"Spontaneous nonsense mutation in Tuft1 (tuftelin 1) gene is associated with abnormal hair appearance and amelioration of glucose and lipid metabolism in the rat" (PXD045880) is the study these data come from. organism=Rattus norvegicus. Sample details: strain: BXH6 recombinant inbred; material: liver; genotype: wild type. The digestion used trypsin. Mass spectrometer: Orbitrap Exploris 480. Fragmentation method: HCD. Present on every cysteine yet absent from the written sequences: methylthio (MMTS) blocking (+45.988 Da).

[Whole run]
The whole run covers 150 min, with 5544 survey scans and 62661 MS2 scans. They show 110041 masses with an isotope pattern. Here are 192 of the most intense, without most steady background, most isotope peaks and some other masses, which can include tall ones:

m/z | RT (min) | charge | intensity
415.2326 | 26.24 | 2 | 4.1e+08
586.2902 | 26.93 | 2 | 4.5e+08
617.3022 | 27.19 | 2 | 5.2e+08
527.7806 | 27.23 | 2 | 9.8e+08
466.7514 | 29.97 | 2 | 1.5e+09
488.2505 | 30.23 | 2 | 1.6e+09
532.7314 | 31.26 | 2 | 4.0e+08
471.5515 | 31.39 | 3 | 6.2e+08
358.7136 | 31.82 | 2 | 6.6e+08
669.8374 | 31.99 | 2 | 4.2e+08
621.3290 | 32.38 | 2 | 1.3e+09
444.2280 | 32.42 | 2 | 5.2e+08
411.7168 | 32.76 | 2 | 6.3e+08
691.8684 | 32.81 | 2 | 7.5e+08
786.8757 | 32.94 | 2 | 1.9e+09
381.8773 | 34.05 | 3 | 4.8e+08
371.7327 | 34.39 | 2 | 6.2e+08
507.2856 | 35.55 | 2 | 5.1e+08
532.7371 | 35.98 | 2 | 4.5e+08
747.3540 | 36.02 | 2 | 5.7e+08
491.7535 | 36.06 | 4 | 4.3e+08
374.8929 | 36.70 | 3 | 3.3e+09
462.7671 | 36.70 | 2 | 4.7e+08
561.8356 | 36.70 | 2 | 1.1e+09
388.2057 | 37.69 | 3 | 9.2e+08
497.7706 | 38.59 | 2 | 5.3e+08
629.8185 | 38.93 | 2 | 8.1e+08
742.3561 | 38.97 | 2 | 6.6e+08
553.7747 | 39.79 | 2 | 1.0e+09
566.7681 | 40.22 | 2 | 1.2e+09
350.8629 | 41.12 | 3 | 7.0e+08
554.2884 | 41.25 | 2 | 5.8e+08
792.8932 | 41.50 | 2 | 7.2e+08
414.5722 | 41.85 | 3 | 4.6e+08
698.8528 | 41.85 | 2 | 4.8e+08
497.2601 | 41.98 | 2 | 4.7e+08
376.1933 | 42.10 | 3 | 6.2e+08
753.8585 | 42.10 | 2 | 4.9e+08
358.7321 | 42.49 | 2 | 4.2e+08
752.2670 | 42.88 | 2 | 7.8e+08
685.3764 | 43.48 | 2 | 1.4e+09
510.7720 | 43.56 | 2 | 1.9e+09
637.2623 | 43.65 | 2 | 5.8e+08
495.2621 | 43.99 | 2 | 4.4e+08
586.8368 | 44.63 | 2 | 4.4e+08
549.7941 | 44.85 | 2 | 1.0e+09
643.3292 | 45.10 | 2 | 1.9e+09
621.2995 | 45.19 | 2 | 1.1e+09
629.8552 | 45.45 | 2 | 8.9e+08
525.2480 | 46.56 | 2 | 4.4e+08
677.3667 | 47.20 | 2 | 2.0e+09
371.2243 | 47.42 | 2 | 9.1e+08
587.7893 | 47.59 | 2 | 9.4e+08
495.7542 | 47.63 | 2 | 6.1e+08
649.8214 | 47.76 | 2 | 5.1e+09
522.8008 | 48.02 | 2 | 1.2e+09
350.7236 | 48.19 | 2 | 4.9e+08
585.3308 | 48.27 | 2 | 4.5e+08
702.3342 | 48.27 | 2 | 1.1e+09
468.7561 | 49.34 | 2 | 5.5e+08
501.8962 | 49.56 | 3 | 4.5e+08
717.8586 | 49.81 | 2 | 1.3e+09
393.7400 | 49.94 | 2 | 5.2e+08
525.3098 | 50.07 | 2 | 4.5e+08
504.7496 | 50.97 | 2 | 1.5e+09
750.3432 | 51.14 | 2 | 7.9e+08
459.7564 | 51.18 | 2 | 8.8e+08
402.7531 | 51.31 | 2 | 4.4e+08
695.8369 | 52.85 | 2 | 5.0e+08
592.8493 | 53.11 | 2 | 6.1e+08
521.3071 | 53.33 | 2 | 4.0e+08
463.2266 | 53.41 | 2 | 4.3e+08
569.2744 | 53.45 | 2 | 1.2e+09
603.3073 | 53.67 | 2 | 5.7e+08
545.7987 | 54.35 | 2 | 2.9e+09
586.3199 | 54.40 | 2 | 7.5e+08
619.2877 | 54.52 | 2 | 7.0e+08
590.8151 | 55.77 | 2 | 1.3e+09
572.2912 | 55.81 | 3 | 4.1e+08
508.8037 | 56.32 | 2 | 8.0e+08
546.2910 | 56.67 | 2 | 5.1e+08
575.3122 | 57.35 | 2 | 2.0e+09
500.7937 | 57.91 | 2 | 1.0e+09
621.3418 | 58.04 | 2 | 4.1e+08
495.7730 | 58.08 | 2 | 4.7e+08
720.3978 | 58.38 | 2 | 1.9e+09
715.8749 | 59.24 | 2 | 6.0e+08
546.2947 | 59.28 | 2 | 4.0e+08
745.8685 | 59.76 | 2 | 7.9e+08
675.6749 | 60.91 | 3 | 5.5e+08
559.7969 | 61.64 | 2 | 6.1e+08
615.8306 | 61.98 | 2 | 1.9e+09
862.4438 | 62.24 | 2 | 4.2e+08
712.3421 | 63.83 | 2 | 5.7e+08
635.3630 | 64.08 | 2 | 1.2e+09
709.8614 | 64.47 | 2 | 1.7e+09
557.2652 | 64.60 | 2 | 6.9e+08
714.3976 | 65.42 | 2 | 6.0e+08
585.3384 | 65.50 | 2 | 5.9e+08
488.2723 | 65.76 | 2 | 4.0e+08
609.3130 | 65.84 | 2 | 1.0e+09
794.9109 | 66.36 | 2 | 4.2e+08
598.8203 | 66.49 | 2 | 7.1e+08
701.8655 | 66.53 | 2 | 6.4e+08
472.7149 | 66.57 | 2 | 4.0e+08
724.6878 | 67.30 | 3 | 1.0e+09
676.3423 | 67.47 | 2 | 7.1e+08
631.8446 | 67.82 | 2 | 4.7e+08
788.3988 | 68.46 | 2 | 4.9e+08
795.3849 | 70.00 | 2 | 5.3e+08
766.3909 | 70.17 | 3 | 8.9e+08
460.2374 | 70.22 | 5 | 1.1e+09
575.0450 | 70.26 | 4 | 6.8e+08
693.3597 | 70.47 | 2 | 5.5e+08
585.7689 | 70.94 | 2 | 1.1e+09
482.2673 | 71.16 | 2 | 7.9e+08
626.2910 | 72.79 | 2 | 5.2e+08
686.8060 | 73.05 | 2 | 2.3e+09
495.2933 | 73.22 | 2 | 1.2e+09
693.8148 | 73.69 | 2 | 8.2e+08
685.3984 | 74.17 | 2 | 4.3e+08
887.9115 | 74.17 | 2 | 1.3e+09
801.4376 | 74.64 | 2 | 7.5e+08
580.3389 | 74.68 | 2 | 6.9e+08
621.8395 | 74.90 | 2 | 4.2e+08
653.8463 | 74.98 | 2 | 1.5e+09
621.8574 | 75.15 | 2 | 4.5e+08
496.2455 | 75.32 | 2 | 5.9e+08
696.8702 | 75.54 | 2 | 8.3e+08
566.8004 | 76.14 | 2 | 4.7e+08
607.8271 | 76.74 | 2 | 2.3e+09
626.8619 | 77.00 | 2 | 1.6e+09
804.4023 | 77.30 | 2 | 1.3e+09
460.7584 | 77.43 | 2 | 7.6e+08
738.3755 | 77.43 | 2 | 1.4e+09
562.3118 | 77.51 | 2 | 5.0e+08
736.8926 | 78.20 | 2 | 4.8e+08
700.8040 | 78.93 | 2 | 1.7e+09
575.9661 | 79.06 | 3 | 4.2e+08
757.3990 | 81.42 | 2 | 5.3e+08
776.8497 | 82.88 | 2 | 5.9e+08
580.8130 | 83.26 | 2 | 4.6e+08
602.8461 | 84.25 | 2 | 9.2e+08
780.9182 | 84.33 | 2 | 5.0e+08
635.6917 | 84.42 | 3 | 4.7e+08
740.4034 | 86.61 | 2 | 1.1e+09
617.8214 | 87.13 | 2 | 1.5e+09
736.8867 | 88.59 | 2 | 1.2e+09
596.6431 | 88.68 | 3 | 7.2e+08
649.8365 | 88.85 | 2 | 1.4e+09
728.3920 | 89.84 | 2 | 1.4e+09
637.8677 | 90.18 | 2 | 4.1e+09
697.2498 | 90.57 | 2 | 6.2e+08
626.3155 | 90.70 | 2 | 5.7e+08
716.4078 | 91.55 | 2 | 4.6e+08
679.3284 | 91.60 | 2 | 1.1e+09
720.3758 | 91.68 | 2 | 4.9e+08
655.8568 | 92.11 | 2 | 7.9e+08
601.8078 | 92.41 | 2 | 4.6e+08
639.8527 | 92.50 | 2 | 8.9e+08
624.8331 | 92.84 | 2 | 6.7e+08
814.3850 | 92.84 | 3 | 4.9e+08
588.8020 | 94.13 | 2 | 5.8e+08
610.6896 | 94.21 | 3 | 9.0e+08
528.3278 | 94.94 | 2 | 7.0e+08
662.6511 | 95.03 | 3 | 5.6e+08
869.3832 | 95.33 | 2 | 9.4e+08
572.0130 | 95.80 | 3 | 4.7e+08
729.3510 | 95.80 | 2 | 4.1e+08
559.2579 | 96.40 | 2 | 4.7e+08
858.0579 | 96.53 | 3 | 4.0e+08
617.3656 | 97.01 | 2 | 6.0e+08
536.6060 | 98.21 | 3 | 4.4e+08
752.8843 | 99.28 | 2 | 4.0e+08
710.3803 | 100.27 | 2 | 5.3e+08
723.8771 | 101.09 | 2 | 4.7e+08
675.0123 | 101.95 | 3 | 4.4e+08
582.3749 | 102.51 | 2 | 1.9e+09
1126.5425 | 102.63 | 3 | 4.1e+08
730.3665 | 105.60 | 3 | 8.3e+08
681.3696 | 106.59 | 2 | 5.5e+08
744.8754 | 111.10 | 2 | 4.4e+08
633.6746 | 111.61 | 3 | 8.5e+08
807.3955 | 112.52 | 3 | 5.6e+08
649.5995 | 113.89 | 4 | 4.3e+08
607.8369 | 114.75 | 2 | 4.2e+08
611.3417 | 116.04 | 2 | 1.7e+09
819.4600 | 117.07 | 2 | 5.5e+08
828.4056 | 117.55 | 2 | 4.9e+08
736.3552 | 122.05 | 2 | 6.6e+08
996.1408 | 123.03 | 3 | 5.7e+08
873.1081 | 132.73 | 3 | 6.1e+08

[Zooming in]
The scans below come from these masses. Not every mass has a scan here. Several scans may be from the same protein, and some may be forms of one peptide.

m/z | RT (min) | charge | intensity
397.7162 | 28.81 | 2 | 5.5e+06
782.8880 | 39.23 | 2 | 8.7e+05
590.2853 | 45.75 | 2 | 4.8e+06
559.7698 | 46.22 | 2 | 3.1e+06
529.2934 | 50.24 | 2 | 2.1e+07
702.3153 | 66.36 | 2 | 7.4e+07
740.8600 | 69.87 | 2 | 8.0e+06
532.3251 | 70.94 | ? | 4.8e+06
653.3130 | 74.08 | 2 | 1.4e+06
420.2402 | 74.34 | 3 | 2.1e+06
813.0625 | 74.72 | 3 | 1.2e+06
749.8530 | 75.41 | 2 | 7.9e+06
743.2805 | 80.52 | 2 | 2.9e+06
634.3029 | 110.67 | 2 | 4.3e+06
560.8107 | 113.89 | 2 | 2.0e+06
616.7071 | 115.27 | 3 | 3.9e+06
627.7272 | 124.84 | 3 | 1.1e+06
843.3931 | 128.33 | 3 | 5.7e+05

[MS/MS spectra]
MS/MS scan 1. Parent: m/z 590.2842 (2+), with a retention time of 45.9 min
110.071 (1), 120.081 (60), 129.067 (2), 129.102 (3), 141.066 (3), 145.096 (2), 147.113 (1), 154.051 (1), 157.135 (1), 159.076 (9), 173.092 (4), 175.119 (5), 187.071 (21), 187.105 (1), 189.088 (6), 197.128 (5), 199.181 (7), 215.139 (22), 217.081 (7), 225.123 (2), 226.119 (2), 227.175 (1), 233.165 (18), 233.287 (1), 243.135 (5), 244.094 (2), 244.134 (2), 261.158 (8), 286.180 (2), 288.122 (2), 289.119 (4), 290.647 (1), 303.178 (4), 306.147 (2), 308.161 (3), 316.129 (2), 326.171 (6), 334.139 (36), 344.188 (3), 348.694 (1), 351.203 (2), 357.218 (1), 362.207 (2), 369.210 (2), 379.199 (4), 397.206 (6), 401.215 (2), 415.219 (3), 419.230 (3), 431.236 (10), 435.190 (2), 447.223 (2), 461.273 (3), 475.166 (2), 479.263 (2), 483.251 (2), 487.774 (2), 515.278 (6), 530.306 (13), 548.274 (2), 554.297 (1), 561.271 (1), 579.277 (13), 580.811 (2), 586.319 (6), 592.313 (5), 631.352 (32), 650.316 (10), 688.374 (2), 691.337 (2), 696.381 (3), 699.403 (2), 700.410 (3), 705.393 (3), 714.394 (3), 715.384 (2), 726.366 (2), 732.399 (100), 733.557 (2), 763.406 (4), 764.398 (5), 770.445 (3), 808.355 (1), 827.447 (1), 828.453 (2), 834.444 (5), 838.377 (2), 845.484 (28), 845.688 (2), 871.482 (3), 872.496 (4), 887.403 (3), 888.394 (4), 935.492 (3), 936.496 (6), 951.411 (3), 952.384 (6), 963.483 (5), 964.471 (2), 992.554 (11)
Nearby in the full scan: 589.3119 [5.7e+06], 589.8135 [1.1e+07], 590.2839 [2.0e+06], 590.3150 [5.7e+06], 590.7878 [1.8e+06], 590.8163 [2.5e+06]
Fragment annotation: 147.113: y1; 261.158: y2; 461.273: y4; 592.313: y5; 705.393: y6; 834.444: y7; 963.483: y8; 217.081: b2; 475.166: b4; 129.102: y1-H2O; 357.218: y3-NH3; 688.374: y6-NH3; 189.088: a2
Peptide call: SEEEIMSINK
How sure: highly likely, 90%
Lower-ranked matches: none in contention
Probably co-isolated: EITALAPSTM[+15.9949]K/2 at m/z 589.31, with 243.135: b2; 415.219: b4; 650.316: y6; 763.406: y7; 935.492: y9

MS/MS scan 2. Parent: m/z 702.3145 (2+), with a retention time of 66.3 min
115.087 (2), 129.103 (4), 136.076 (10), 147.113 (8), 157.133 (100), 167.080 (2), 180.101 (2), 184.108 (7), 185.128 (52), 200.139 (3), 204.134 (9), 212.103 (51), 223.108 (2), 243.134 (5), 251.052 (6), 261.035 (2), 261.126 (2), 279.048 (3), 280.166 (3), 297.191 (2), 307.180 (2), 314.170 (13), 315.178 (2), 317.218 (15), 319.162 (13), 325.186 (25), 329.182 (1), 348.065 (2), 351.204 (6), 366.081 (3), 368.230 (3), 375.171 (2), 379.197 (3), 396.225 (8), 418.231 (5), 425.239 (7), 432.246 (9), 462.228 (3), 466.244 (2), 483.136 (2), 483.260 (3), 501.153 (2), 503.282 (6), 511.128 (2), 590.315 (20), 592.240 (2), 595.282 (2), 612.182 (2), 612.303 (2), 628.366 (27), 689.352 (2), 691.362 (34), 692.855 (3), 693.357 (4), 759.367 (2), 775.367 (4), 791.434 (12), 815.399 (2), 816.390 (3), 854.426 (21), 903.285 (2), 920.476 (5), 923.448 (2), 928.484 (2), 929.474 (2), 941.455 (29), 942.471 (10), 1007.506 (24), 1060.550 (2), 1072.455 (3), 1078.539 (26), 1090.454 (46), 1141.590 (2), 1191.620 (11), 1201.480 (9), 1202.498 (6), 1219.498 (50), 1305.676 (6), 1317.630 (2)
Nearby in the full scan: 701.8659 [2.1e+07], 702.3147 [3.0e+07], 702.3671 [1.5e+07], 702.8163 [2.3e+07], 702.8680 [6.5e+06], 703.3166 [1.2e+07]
Fragment annotation: 147.113: y1; 317.218: y3; 432.246: y4; 503.282: y5; 590.315: y6; 691.362: y7; 854.426: y8; 941.455: y9; 1090.454: y10; 1219.498: y11; 185.128: b2; 314.170: b3; 129.103: y1-H2O; 923.448: y9-H2O; 462.228: y9-H2O++; 1201.480: y11-H2O; 157.133: a2; 243.134: int(IE); 251.052: int(EC-CO); 261.035: int(EC-H2O); 279.048: int(EC); 366.081: int(ECS); 136.076: imm. Y
Peptide call: AIECSYTSADGLK
How sure: almost certain, 99%
Lower-ranked matches: none in contention

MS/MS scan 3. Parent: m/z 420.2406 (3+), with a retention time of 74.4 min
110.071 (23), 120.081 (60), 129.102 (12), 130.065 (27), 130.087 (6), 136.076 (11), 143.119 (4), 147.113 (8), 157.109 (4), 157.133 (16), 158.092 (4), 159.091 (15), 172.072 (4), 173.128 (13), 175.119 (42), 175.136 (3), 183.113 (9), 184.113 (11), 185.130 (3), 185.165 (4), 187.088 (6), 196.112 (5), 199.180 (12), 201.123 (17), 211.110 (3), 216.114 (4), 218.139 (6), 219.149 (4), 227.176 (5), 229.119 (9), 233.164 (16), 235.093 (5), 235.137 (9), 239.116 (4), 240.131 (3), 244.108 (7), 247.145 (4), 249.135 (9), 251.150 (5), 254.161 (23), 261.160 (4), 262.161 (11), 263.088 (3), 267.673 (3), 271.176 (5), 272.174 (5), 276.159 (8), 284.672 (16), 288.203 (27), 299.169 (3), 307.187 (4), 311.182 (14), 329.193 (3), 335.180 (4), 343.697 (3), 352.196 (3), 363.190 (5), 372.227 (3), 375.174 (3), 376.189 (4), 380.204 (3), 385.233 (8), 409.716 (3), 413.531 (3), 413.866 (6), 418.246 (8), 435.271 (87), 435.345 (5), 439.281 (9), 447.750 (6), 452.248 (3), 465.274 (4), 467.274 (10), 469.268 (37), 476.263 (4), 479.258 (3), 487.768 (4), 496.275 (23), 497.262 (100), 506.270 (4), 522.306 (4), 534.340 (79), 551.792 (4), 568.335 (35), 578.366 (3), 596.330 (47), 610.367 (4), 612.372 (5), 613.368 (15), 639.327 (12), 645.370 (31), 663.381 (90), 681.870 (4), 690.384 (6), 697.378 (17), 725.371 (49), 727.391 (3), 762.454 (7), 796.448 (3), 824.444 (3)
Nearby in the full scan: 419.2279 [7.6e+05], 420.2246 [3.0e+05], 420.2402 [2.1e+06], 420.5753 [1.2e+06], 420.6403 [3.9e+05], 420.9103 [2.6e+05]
Fragment annotation: 175.119: y1; 288.203: y2; 435.271: y3; 218.139: y3++; 534.340: y4; 267.673: y4++; 663.381: y5; 762.454: y6; 254.161: b2; 311.182: b3; 497.262: b4; 249.135: b4++; 596.330: b5; 725.371: b6; 363.190: b6++; 824.444: b7; 157.109: y1-H2O; 158.092: y1-NH3; 271.176: y2-NH3; 418.246: y3-NH3; 645.370: y5-H2O; 240.131: b4-H2O++; 469.268: a4; 568.335: a5; 697.378: a6; 796.448: a7; 201.123: int(VE-CO); 216.114: int(GW-CO); 219.149: int(VF-CO); 229.119: int(VE); 233.164: int(FI-CO); 244.108: int(GW); 247.145: int(VF); 261.160: int(FI); 376.189: int(EVF); 120.081: imm. F; 159.091: imm. W
Peptide call: RPGWVEVFIR
How sure: almost certain, 99%
Lower-ranked matches: none in contention

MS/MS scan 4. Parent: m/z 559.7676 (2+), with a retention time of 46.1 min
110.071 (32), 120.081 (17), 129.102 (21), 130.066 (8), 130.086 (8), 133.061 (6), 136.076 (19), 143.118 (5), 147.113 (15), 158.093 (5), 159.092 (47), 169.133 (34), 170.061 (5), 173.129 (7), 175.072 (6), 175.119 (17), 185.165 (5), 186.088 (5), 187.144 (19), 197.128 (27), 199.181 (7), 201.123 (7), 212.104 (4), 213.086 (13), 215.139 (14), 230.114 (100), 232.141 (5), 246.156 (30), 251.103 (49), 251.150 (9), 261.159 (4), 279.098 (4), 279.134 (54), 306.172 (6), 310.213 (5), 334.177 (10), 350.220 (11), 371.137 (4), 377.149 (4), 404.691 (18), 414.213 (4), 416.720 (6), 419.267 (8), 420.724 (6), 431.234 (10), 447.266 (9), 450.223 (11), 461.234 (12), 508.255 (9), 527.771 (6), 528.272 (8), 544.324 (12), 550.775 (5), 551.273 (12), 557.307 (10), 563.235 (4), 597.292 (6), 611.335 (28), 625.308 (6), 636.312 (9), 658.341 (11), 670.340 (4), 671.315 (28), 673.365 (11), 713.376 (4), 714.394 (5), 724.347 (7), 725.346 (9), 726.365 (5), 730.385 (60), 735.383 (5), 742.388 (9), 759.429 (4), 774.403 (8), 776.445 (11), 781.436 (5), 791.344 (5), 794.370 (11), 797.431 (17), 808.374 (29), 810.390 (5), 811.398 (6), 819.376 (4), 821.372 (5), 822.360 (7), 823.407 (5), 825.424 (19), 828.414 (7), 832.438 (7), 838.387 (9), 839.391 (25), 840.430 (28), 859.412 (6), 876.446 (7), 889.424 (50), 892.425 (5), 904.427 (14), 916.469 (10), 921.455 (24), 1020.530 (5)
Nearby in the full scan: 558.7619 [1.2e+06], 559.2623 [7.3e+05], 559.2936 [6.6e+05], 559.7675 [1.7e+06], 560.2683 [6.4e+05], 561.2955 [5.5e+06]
Fragment annotation: 175.119: y1; 431.234: y3; 544.324: y4; 673.365: y5; 730.385: y6; 916.469: y7; 158.093: y1-NH3; 414.213: y3-NH3; 450.223: y7-NH3++; 371.137: b3-H2O; 175.072: a2; 159.092: imm. W
Peptide call: DSWGEIQQR
How sure: highly likely, 90%
Lower-ranked matches: none in contention

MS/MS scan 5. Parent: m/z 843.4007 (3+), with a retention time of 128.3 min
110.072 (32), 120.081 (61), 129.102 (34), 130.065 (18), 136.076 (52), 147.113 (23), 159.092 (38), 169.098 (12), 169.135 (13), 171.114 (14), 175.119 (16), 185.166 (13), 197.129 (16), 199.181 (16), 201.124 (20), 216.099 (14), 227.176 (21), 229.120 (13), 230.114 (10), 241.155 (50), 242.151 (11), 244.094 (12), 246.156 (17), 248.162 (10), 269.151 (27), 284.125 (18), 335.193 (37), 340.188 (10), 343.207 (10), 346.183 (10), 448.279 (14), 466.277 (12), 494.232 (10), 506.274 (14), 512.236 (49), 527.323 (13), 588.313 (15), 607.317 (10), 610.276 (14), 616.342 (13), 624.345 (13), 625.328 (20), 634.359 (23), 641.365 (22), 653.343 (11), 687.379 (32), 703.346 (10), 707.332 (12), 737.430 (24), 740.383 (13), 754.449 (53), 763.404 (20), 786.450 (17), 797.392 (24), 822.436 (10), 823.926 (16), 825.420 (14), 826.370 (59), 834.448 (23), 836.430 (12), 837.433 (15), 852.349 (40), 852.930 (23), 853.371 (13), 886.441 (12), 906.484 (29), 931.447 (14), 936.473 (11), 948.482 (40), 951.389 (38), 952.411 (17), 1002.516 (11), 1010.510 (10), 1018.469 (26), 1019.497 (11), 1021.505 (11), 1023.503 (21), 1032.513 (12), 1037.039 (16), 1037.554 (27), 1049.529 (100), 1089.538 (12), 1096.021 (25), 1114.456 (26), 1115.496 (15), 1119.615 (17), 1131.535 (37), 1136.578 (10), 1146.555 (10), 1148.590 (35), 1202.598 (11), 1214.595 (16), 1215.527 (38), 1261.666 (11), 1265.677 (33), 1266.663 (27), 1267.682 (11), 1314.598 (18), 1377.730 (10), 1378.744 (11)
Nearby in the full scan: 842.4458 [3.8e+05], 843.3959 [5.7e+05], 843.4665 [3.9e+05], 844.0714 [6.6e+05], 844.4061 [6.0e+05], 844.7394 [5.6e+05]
Fragment annotation: 175.119: y1; 346.183: y3; 588.313: y5; 703.346: y6; 852.349: y7; 951.389: y8; 1114.456: y9; 1215.527: y10; 1314.598: y11; 707.332: y12++; 931.447: b8; 1018.469: b9; 1115.496: b10; 1214.595: b11; 169.098: b3-H2O++; 284.125: int(EPG); 120.081: imm. F; 136.076: imm. Y; 159.092: imm. W
Peptide call: KEPGAFDWSPVVTYVCDLEGNR
How sure: highly likely, 90%
Lower-ranked matches: none in contention

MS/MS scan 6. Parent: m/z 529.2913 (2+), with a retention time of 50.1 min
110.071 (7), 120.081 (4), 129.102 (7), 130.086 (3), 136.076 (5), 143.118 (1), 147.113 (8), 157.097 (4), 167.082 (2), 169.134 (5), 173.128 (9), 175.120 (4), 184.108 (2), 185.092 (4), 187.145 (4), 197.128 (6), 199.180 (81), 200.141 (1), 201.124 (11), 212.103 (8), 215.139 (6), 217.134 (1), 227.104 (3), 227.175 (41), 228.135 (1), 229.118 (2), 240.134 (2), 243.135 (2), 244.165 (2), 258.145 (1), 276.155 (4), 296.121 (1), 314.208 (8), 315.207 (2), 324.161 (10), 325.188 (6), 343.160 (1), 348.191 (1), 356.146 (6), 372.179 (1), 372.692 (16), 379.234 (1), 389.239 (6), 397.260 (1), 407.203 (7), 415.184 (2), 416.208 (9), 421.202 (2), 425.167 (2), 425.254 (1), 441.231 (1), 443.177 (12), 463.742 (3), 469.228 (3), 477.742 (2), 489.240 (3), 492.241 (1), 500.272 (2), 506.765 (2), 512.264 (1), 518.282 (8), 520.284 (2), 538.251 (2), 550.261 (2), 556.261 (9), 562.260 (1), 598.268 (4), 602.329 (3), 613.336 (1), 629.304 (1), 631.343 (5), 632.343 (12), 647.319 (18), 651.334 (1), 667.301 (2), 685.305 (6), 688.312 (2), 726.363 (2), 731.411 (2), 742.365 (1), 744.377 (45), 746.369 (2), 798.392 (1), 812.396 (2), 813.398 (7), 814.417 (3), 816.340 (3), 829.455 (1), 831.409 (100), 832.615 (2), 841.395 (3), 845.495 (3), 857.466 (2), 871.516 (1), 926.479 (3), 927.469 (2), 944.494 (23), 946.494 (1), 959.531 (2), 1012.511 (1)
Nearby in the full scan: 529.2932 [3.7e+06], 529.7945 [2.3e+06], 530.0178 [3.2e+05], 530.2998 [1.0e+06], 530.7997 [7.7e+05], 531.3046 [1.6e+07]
Fragment annotation: 147.113: y1; 276.155: y2; 389.239: y3; 518.282: y4; 647.319: y5; 744.377: y6; 372.692: y6++; 831.409: y7; 416.208: y7++; 944.494: y8; 227.175: b2; 314.208: b3; 129.102: y1-H2O; 130.086: y1-NH3; 258.145: y2-H2O; 500.272: y4-H2O; 726.363: y6-H2O; 813.398: y7-H2O; 407.203: y7-H2O++; 926.479: y8-H2O; 927.469: y8-NH3; 463.742: y8-H2O++; 651.334: b6-H2O; 199.180: a2; 520.284: p-H2O++; 157.097: int(SP-CO); 167.082: int(SP-H2O); 173.128: int(LS-CO); 185.092: int(SP); 201.124: int(LS); 215.139: int(EI-CO); 227.104: int(PE); 243.135: int(EI); 356.146: int(PEE); 372.179: int(EEI); 443.177: int(SPEE); 469.228: int(PEEI); 598.268: int(PEEIE)
Peptide call: ILSPEEIEK
How sure: almost certain, 99%
Lower-ranked matches: none in contention

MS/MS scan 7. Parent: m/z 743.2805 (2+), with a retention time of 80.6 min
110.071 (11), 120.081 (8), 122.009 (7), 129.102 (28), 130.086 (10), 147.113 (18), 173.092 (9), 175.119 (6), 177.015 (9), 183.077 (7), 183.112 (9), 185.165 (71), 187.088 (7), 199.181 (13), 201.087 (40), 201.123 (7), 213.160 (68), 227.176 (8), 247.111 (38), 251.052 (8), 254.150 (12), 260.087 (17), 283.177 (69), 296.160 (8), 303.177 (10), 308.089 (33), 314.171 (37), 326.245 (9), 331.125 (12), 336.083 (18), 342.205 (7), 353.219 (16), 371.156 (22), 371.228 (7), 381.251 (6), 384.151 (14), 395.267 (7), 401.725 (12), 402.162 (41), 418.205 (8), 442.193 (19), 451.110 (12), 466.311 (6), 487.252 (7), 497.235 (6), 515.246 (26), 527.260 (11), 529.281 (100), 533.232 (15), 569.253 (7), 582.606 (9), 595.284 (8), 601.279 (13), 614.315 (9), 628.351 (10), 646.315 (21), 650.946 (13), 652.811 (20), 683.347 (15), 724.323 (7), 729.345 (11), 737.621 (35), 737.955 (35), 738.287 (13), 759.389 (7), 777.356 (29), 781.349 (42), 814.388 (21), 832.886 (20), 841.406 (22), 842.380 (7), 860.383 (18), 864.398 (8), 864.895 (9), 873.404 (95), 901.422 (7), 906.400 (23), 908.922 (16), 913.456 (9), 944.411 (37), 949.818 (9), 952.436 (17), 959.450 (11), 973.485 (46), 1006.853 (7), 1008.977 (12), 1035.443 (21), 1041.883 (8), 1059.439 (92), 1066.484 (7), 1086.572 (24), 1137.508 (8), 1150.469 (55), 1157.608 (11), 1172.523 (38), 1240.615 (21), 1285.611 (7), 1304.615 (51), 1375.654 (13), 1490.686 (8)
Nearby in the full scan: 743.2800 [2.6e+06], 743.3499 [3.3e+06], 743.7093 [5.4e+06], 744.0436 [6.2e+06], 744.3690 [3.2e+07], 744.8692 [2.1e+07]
Fragment annotation: 175.119: y1; 303.177: y3; 418.205: y4; 533.232: y5; 646.315: y6; 777.356: y7; 906.400: y8; 1035.443: y9; 1150.469: y10; 336.083: b2; 451.110: b3; 122.009: a1; 308.089: a2
Peptide call: CWDEEMLDDAGR
How sure: highly likely, 90%
Lower-ranked matches: none in contention
Probably co-isolated: EALIDYGEEFSGR/2 at m/z 743.35, with 201.087: b2; 314.171: b3; 595.284: y5; 724.323: y6; 781.349: y7; 944.411: y8; 1059.439: y9; 1172.523: y10; 1285.611: y11

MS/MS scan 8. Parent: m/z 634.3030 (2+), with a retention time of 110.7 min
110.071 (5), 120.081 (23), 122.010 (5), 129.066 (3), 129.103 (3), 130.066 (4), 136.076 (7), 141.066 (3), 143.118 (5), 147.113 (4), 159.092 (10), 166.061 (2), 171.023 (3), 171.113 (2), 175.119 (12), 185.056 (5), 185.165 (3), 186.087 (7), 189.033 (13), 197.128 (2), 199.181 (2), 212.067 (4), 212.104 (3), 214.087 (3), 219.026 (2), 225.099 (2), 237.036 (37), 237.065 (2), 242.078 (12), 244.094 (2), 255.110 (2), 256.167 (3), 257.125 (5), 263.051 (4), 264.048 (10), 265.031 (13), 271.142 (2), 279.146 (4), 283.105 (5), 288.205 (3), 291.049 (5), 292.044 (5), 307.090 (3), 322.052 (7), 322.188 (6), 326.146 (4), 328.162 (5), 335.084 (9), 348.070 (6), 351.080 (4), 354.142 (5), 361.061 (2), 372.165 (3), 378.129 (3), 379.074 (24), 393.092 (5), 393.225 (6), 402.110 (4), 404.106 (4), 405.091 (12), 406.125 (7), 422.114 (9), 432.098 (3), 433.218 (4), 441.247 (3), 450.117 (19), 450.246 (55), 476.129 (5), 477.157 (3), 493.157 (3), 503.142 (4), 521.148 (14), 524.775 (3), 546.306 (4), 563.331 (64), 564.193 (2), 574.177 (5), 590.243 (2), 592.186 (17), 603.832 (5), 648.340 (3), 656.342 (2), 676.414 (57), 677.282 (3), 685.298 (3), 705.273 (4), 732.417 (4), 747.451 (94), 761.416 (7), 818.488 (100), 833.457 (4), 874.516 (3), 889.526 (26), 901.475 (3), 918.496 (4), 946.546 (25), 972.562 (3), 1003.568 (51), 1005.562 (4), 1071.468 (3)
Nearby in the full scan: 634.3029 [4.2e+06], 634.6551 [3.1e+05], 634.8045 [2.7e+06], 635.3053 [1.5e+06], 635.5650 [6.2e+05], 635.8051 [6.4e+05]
Fragment annotation: 175.119: y1; 322.188: y2; 393.225: y3; 450.246: y4; 563.331: y5; 676.414: y6; 747.451: y7; 818.488: y8; 889.526: y9; 946.546: y10; 1003.568: y11; 265.031: b2; 322.052: b3; 379.074: b4; 521.148: b6; 592.186: b7; 705.273: b8; 433.218: y4-NH3; 546.306: y5-NH3; 361.061: b4-H2O; 432.098: b5-H2O; 503.142: b6-H2O; 574.177: b7-H2O; 237.036: a2; 351.080: a4; 493.157: a6; 564.193: a7; 129.066: int(GA); 143.118: int(LG-CO); 171.113: int(LG); 186.087: int(GGA); 256.167: int(AAI); 257.125: int(GGAA); 264.048: int(CGG); 271.142: int(GAAA); 335.084: int(CGGA); 120.081: imm. F
Peptide call: DCGGAAAILGAFR
How sure: almost certain, 99%
Lower-ranked matches: none in contention

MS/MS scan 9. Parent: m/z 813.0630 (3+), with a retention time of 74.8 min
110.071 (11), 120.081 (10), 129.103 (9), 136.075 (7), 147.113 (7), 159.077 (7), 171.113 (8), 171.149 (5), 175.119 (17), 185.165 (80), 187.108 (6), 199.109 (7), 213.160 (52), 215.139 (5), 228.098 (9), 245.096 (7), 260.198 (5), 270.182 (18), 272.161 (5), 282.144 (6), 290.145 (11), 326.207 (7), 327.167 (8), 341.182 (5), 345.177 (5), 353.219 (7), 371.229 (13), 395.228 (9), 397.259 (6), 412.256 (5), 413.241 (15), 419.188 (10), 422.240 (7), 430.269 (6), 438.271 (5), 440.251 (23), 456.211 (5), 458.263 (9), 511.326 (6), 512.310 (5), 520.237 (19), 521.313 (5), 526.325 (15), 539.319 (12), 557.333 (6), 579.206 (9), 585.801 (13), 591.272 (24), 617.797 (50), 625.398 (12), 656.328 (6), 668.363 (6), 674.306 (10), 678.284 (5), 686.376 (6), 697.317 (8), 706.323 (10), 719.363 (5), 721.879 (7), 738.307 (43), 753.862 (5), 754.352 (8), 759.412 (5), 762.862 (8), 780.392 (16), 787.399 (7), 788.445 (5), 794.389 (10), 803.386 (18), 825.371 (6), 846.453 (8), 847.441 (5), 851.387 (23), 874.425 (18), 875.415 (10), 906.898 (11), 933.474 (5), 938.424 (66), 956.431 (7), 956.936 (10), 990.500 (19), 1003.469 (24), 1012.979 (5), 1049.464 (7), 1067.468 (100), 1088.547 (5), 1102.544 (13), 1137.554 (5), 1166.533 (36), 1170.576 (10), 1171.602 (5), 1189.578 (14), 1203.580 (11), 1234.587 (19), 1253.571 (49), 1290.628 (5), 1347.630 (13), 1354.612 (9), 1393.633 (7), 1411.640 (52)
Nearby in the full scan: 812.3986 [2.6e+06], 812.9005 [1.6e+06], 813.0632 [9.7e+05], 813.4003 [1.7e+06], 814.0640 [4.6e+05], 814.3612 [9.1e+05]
Fragment annotation: 147.113: y1; 260.198: y2; 397.259: y3; 759.412: y6; 846.453: y7; 933.474: y8; 990.500: y9; 1137.554: y10; 1234.587: y11; 617.797: y11++; 825.371: y15++; 906.898: y16++; 956.431: y17++; 1012.979: y18++; 199.109: b2; 413.241: b4; 526.325: b5; 625.398: b6; 788.445: b7; 1088.547: b10; 1203.580: b11; 129.103: y1-H2O; 585.801: y11-CH4SO++; 282.144: b3-H2O; 395.228: b4-H2O; 171.113: a2; 272.161: a3; 110.071: imm. H; 120.081: imm. F; 136.075: imm. Y; 956.936: y17++ M+1
Peptide call: TPTLIVYGDQDPM[+15.9949]GSSSFQHLK
How sure: almost certain, 99%
Lower-ranked matches: none in contention

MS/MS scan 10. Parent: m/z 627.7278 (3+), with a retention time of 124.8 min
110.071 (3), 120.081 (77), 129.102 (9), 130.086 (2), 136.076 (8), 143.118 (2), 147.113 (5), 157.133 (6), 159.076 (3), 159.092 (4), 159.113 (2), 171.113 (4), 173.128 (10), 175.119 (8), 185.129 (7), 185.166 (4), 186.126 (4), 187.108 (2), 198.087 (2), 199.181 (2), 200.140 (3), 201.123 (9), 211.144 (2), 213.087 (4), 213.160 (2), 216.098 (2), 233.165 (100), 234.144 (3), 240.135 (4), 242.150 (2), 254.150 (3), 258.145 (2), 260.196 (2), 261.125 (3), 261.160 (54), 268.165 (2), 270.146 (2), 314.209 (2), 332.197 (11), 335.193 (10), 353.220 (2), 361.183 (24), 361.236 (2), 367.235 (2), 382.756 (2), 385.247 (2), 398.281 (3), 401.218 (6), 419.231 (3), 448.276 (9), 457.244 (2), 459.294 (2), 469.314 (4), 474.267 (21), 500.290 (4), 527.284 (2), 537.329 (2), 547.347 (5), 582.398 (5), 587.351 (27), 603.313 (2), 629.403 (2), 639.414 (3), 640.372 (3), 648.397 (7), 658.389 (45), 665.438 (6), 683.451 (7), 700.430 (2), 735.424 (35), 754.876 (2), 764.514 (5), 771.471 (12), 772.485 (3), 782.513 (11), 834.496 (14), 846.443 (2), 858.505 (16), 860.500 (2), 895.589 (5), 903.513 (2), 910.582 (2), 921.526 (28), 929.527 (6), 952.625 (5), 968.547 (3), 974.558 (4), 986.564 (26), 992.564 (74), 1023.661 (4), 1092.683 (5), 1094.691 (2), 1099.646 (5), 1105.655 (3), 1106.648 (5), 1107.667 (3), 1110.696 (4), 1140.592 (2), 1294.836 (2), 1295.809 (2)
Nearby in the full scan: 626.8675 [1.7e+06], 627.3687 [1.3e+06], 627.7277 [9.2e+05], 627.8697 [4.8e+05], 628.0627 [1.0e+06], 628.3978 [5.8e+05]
Fragment annotation: 175.119: y1; 361.183: y3; 474.267: y4; 587.351: y5; 658.389: y6; 771.471: y7; 858.505: y8; 986.564: y10; 1099.646: y11; 186.126: b2; 398.281: b4; 469.314: b5; 582.398: b6; 683.451: b7; 782.513: b8; 895.589: b9; 952.625: b10; 1023.661: b11; 1110.696: b12; 457.244: y4-NH3; 640.372: y6-H2O; 968.547: y10-H2O; 665.438: b7-H2O; 382.756: b8-H2O++; 1092.683: b12-H2O; 198.087: int(GAS-H2O); 216.098: int(GAS); 242.150: int(LGA); 314.209: int(LTV); 385.247: int(VALT)
Peptide call: GKLVALTVLGASLALLGER
How sure: almost certain, 99%
Lower-ranked matches: none in contention
Probably co-isolated: FLASVSTVLTSK/2 at m/z 626.87, with 147.113: y1; 234.144: y2; 261.160: b2; 332.197: b3; 335.193: y3; 419.231: b4; 448.276: y4; 547.347: y5; 648.397: y6; 735.424: y7; 834.496: y8; 921.526: y9; 992.564: y10

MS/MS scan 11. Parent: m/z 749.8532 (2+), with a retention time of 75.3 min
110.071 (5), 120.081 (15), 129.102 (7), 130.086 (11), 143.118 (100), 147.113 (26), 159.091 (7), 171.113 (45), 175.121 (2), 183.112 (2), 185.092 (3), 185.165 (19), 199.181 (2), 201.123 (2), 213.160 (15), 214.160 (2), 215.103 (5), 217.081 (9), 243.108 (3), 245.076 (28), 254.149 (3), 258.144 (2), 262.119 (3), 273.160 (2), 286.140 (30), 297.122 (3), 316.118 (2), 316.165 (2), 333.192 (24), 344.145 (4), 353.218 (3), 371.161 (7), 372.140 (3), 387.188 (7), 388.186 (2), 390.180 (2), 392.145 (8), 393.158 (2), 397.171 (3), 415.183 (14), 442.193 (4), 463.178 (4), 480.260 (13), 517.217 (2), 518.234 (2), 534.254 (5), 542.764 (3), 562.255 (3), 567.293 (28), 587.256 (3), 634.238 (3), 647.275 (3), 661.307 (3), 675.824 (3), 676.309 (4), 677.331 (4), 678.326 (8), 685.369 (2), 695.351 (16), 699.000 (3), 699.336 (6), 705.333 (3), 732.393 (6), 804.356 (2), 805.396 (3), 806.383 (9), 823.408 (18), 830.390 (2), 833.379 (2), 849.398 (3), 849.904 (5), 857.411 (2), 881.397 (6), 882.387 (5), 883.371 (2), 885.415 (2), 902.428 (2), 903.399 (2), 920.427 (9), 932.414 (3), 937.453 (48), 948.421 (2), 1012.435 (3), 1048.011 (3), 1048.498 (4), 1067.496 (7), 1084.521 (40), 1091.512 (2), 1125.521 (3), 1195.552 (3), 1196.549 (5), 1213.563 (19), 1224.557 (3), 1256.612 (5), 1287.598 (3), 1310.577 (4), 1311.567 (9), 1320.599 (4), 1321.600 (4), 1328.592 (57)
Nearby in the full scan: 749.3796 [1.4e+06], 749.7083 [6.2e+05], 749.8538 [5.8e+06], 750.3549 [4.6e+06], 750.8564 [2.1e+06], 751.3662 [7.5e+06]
Fragment annotation: 147.113: y1; 333.192: y2; 480.260: y3; 567.293: y4; 695.351: y5; 823.408: y6; 937.453: y7; 1084.521: y8; 542.764: y8++; 1213.563: y9; 1328.592: y10; 171.113: b2; 286.140: b3; 415.183: b4; 562.255: b5; 804.356: b7; 932.414: b8; 129.102: y1-H2O; 130.086: y1-NH3; 316.165: y2-NH3; 678.326: y5-NH3; 805.396: y6-H2O; 806.383: y6-NH3; 920.427: y7-NH3; 1067.496: y8-NH3; 534.254: y8-NH3++; 1195.552: y9-H2O; 1310.577: y10-H2O; 1311.567: y10-NH3; 705.333: y11-H2O++; 397.171: b4-H2O; 143.118: a2; 258.144: a3; 387.188: a4; 215.103: int(VD); 217.081: int(DE-CO); 243.108: int(NQ); 245.076: int(DE); 262.119: int(FN); 344.145: int(VDE); 390.180: int(FNQ); 392.145: int(DEF); 518.234: int(FNQQ); 120.081: imm. F; 159.091: imm. W; 1196.549: y9-H2O M+1
Peptide call: AVDEFNQQSFWK
How sure: almost certain, 99%
Lower-ranked matches: none in contention

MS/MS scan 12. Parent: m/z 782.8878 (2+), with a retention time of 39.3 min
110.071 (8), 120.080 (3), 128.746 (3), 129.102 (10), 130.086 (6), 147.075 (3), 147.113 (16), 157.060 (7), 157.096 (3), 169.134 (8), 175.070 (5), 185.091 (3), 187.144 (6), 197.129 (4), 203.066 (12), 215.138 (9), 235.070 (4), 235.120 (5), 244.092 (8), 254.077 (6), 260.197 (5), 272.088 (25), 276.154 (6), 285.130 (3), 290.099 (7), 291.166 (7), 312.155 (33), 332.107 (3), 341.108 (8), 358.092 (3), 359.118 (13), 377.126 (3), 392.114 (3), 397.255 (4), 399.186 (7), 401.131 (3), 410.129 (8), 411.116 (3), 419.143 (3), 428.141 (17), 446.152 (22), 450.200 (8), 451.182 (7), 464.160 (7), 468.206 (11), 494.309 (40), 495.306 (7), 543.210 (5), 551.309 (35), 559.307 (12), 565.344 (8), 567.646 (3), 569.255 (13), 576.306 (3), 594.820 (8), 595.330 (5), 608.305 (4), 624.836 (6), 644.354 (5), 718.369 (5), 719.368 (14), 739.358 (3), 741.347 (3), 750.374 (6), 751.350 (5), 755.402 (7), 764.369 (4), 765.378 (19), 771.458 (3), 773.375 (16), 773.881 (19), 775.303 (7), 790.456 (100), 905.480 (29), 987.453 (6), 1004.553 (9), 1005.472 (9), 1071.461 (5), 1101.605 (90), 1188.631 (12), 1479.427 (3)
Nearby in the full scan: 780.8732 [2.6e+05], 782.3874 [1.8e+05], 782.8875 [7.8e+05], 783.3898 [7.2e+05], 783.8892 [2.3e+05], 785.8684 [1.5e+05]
Fragment annotation: 147.113: y1; 260.197: y2; 397.255: y3; 494.309: y4; 565.344: y5; 790.456: y7; 905.480: y8; 1004.553: y9; 1101.605: y10; 551.309: y10++; 1188.631: y11; 594.820: y11++; 203.066: b2; 290.099: b3; 377.126: b4; 464.160: b5; 775.303: b8; 1071.461: b11; 129.102: y1-H2O; 130.086: y1-NH3; 272.088: b3-H2O; 359.118: b4-H2O; 446.152: b5-H2O; 543.210: b6-H2O; 175.070: a2; 773.881: p-H2O++; 157.096: int(SP-CO); 169.134: int(PV-CO); 185.091: int(SP); 197.129: int(PV); 235.120: int(PH); 312.155: int(PVD); 399.186: int(SPVD); 608.305: int(PVDPQA); 644.354: int(PQAPHI); 110.071: imm. H
Peptide call: DSSSSPVDPQAPHIK
How sure: almost certain, 99%
Lower-ranked matches: none in contention

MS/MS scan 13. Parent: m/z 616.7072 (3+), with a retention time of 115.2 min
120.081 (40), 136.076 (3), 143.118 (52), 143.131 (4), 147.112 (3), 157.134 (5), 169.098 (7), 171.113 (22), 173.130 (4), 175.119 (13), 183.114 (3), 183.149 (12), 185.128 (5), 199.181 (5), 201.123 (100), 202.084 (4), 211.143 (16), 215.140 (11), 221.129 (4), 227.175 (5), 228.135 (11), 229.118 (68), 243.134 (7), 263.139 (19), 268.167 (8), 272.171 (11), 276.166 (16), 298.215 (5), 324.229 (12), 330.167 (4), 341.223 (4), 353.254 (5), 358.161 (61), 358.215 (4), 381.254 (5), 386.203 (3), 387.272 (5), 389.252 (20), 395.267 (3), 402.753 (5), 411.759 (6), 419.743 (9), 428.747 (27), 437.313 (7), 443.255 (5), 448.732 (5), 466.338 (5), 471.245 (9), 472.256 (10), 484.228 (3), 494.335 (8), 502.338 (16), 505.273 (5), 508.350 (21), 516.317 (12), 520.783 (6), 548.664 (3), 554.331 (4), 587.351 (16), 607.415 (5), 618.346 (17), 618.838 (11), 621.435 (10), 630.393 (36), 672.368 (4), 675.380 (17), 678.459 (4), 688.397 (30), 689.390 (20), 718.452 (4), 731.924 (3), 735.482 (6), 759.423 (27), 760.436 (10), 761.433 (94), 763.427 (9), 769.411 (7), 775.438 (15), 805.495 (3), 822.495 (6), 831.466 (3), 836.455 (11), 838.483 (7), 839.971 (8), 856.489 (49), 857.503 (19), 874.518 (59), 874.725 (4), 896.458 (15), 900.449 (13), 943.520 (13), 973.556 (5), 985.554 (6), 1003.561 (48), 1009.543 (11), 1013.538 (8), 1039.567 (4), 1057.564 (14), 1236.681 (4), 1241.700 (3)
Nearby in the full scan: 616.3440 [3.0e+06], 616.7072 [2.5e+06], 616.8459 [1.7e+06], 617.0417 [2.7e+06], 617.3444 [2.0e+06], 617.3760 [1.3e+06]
Fragment annotation: 175.119: y1; 387.272: y3; 516.317: y4; 587.351: y5; 688.397: y6; 759.423: y7; 856.489: y8; 428.747: y8++; 943.520: y9; 472.256: y9++; 1057.564: y10; 1241.700: y12; 171.113: b2; 268.167: b3; 381.254: b4; 494.335: b5; 607.415: b6; 678.459: b7; 838.483: y8-H2O; 419.743: y8-H2O++; 1039.567: y10-H2O; 520.783: y10-NH3++; 143.118: a2; 353.254: a4; 466.338: a5; 324.229: int(LPL); 386.203: int(AINS); 437.313: int(LPLI); 508.350: int(PLILA); 621.435: int(PLILAI)
Peptide call: GLPLILAINSPATAEVIR
How sure: almost certain, 99%
Lower-ranked matches: none in contention
Probably co-isolated: DLEIMQILTR/2 at m/z 616.34, with 229.118: b2; 276.166: y2; 358.161: b3; 389.252: y3; 471.245: b4; 502.338: y4; 630.393: y5; 761.433: y6; 874.518: y7; 1003.561: y8

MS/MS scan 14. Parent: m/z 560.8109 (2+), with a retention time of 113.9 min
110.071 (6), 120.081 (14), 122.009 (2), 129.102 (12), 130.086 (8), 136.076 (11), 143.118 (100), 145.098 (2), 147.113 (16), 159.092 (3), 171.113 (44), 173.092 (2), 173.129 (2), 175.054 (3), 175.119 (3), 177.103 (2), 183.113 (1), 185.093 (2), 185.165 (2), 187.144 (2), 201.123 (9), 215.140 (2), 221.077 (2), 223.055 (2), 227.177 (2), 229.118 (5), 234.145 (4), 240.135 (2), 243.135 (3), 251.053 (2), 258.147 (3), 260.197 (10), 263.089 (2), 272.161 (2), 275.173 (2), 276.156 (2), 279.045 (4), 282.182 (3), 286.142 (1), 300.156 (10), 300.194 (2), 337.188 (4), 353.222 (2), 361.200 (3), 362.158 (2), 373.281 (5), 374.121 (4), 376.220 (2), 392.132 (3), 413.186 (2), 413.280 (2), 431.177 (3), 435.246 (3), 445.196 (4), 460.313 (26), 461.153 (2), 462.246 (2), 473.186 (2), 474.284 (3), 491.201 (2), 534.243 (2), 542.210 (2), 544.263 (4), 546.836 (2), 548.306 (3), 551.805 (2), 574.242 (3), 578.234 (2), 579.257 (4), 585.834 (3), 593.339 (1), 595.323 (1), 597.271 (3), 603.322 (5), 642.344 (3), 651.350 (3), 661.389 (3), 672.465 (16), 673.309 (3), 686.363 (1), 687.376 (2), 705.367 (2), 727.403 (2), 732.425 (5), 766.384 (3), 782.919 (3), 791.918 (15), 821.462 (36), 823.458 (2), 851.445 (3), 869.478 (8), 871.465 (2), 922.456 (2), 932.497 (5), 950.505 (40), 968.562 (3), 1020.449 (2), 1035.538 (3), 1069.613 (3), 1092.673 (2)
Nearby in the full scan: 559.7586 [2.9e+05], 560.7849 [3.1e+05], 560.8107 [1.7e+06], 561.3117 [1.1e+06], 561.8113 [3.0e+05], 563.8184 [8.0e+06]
Fragment annotation: 147.113: y1; 260.197: y2; 373.281: y3; 460.313: y4; 672.465: y6; 821.462: y7; 950.505: y8; 171.113: b2; 300.156: b3; 129.102: y1-H2O; 130.086: y1-NH3; 932.497: y8-H2O; 143.118: a2; 272.161: a3; 551.805: p-H2O++; 173.129: int(SI-CO); 183.113: int(SI-H2O); 201.123: int(SI); 215.140: int(LE-CO); 227.177: int(IL); 243.135: int(LE); 251.053: int(EC-CO); 263.089: int(CL); 279.045: int(EC); 282.182: int(LVS-H2O); 300.194: int(LVS); 362.158: int(CLV); 374.121: int(LEC-H2O); 392.132: int(LEC); 491.201: int(ECLV)
Peptide call: GLECLVSILK
How sure: almost certain, 99%
Lower-ranked matches: none in contention

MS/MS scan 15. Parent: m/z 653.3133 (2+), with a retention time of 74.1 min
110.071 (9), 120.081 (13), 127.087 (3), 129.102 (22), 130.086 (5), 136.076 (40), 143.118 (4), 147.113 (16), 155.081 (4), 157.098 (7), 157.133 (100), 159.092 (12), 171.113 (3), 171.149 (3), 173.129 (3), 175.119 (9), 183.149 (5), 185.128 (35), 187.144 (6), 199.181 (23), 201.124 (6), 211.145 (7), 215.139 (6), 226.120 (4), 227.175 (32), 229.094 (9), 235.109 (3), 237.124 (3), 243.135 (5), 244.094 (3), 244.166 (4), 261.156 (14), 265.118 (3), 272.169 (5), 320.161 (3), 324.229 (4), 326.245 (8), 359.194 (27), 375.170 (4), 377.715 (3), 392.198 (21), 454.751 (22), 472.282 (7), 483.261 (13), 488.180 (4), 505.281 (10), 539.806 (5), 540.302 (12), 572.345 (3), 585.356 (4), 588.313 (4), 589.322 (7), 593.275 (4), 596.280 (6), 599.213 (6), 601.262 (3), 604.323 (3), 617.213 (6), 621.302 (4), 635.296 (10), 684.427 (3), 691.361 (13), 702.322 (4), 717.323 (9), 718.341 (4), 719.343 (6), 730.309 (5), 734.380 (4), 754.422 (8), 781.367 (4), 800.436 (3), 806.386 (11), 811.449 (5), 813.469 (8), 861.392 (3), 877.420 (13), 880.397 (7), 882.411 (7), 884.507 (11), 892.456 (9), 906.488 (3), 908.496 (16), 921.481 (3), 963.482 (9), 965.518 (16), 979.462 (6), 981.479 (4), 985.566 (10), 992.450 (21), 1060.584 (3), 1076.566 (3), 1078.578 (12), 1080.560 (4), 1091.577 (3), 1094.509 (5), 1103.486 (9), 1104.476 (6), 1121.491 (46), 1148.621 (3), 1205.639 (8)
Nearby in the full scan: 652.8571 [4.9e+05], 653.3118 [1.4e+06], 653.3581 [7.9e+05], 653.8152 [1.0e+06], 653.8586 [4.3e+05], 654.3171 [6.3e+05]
Fragment annotation: 147.113: y1; 261.156: y2; 392.198: y3; 505.281: y4; 691.361: y5; 806.386: y6; 877.420: y7; 992.450: y8; 1121.491: y9; 185.128: b2; 129.102: y1-H2O; 130.086: y1-NH3; 375.170: y3-NH3; 1103.486: y9-H2O; 1104.476: y9-NH3; 157.133: a2; 488.180: int(DADW); 159.092: imm. W
Peptide call: AIEDADWIMNK
How sure: almost certain, 99%
Lower-ranked matches: none in contention
Probably co-isolated: VGYTAEVLLPDK/2 at m/z 652.86, with 157.098: b2; 320.161: b3; 359.194: y3; 585.356: y5; 684.427: y6; 813.469: y7; 884.507: y8; 1148.621: y10; 1205.639: y11

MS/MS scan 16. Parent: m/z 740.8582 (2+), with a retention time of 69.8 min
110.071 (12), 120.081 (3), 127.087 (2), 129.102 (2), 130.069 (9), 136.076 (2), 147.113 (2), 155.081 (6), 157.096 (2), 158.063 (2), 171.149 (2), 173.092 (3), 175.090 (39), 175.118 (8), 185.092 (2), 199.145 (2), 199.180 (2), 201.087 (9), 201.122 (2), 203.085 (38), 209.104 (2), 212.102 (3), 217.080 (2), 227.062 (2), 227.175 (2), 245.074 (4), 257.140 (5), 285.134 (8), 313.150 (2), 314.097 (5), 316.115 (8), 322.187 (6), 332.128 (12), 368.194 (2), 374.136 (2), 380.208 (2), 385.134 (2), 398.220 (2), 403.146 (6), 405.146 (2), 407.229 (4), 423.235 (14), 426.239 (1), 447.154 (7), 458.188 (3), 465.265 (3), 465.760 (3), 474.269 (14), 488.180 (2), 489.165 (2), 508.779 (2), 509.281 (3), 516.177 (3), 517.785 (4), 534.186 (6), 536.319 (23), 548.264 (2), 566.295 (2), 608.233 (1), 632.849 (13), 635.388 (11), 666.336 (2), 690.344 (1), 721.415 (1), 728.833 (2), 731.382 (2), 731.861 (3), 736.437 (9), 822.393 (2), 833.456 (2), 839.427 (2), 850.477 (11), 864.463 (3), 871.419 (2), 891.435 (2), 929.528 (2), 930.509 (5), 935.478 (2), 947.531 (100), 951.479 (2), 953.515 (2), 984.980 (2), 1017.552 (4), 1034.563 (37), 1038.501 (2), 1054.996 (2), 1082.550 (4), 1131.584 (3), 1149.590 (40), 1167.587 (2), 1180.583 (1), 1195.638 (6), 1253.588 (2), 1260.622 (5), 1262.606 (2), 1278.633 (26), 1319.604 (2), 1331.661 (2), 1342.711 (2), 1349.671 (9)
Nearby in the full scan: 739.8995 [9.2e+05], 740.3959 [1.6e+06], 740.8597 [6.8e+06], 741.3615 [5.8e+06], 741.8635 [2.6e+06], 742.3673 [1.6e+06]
Fragment annotation: 175.118: y1; 322.187: y2; 423.235: y3; 536.319: y4; 635.388: y5; 736.437: y6; 850.477: y7; 947.531: y8; 474.269: y8++; 1034.563: y9; 517.785: y9++; 1149.590: y10; 1278.633: y11; 1349.671: y12; 203.085: b2; 332.128: b3; 447.154: b4; 534.186: b5; 833.456: y7-NH3; 929.528: y8-H2O; 930.509: y8-NH3; 465.265: y8-H2O++; 465.760: y8-NH3++; 508.779: y9-H2O++; 1131.584: y10-H2O; 566.295: y10-H2O++; 1260.622: y11-H2O; 1331.661: y12-H2O; 666.336: y12-H2O++; 516.177: b5-H2O; 175.090: a2; 157.096: int(SP-CO); 173.092: int(AE-CO); 185.092: int(SP); 201.087: int(AE); 201.122: int(TV); 212.102: int(PN); 313.150: int(PNT); 316.115: int(AED); 403.146: int(AEDS); 120.081: imm. F; 509.281: y9-H2O++ M+1
Peptide call: MAEDSPNTVLTFR
How sure: almost certain, 99%
Lower-ranked matches: none in contention

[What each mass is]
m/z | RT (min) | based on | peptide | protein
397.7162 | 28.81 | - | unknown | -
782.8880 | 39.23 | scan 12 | DSSSSPVDPQAPHIK | Farp2
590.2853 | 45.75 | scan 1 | SEEEIMSINK | Ces2h
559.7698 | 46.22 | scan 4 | DSWGEIQQR | Arfgef2
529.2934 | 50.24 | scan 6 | ILSPEEIEK | Psma7
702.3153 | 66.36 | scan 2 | AIECSYTSADGLK | Dhcr7
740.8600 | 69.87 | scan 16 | MAEDSPNTVLTFR | Aox3
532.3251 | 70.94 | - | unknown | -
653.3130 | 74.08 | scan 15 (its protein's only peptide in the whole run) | AIEDADWIMNK | Lyrm9 (rests on one peptide)
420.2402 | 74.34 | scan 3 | RPGWVEVFIR | Mavs
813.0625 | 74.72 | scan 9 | TPTLIVYGDQDPM[+15.9949]GSSSFQHLK | Abhd14b
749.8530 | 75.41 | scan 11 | AVDEFNQQSFWK | Aox3
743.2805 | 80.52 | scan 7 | CWDEEMLDDAGR | Aox3
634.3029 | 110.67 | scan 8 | DCGGAAAILGAFR | Npepl1
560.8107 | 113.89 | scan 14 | GLECLVSILK | Arfgef2 (or a close relative)
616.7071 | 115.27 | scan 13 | GLPLILAINSPATAEVIR | Aox3
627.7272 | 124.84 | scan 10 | GKLVALTVLGASLALLGER | Pon3
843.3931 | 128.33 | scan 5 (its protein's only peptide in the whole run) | KEPGAFDWSPVVTYVCDLEGNR | Nnmt (rests on one peptide)

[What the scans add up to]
- Scans 4 and 14: 2 peptides of Brefeldin A-inhibited guanine nucleotide-exchange protein 2 (Arfgef2, Q7TSU1). These scans cover residues 570-579 and 1684-1692 of its 1791 residues. 1 of the peptides could also come from a close relative.
- Scans 7, 11, 13 and 16: 4 peptides of Aldehyde oxidase 3 (Aox3, Q5QE80). These scans cover residues 225-237, 483-494, 987-998 and 1290-1307 of its 1334 residues.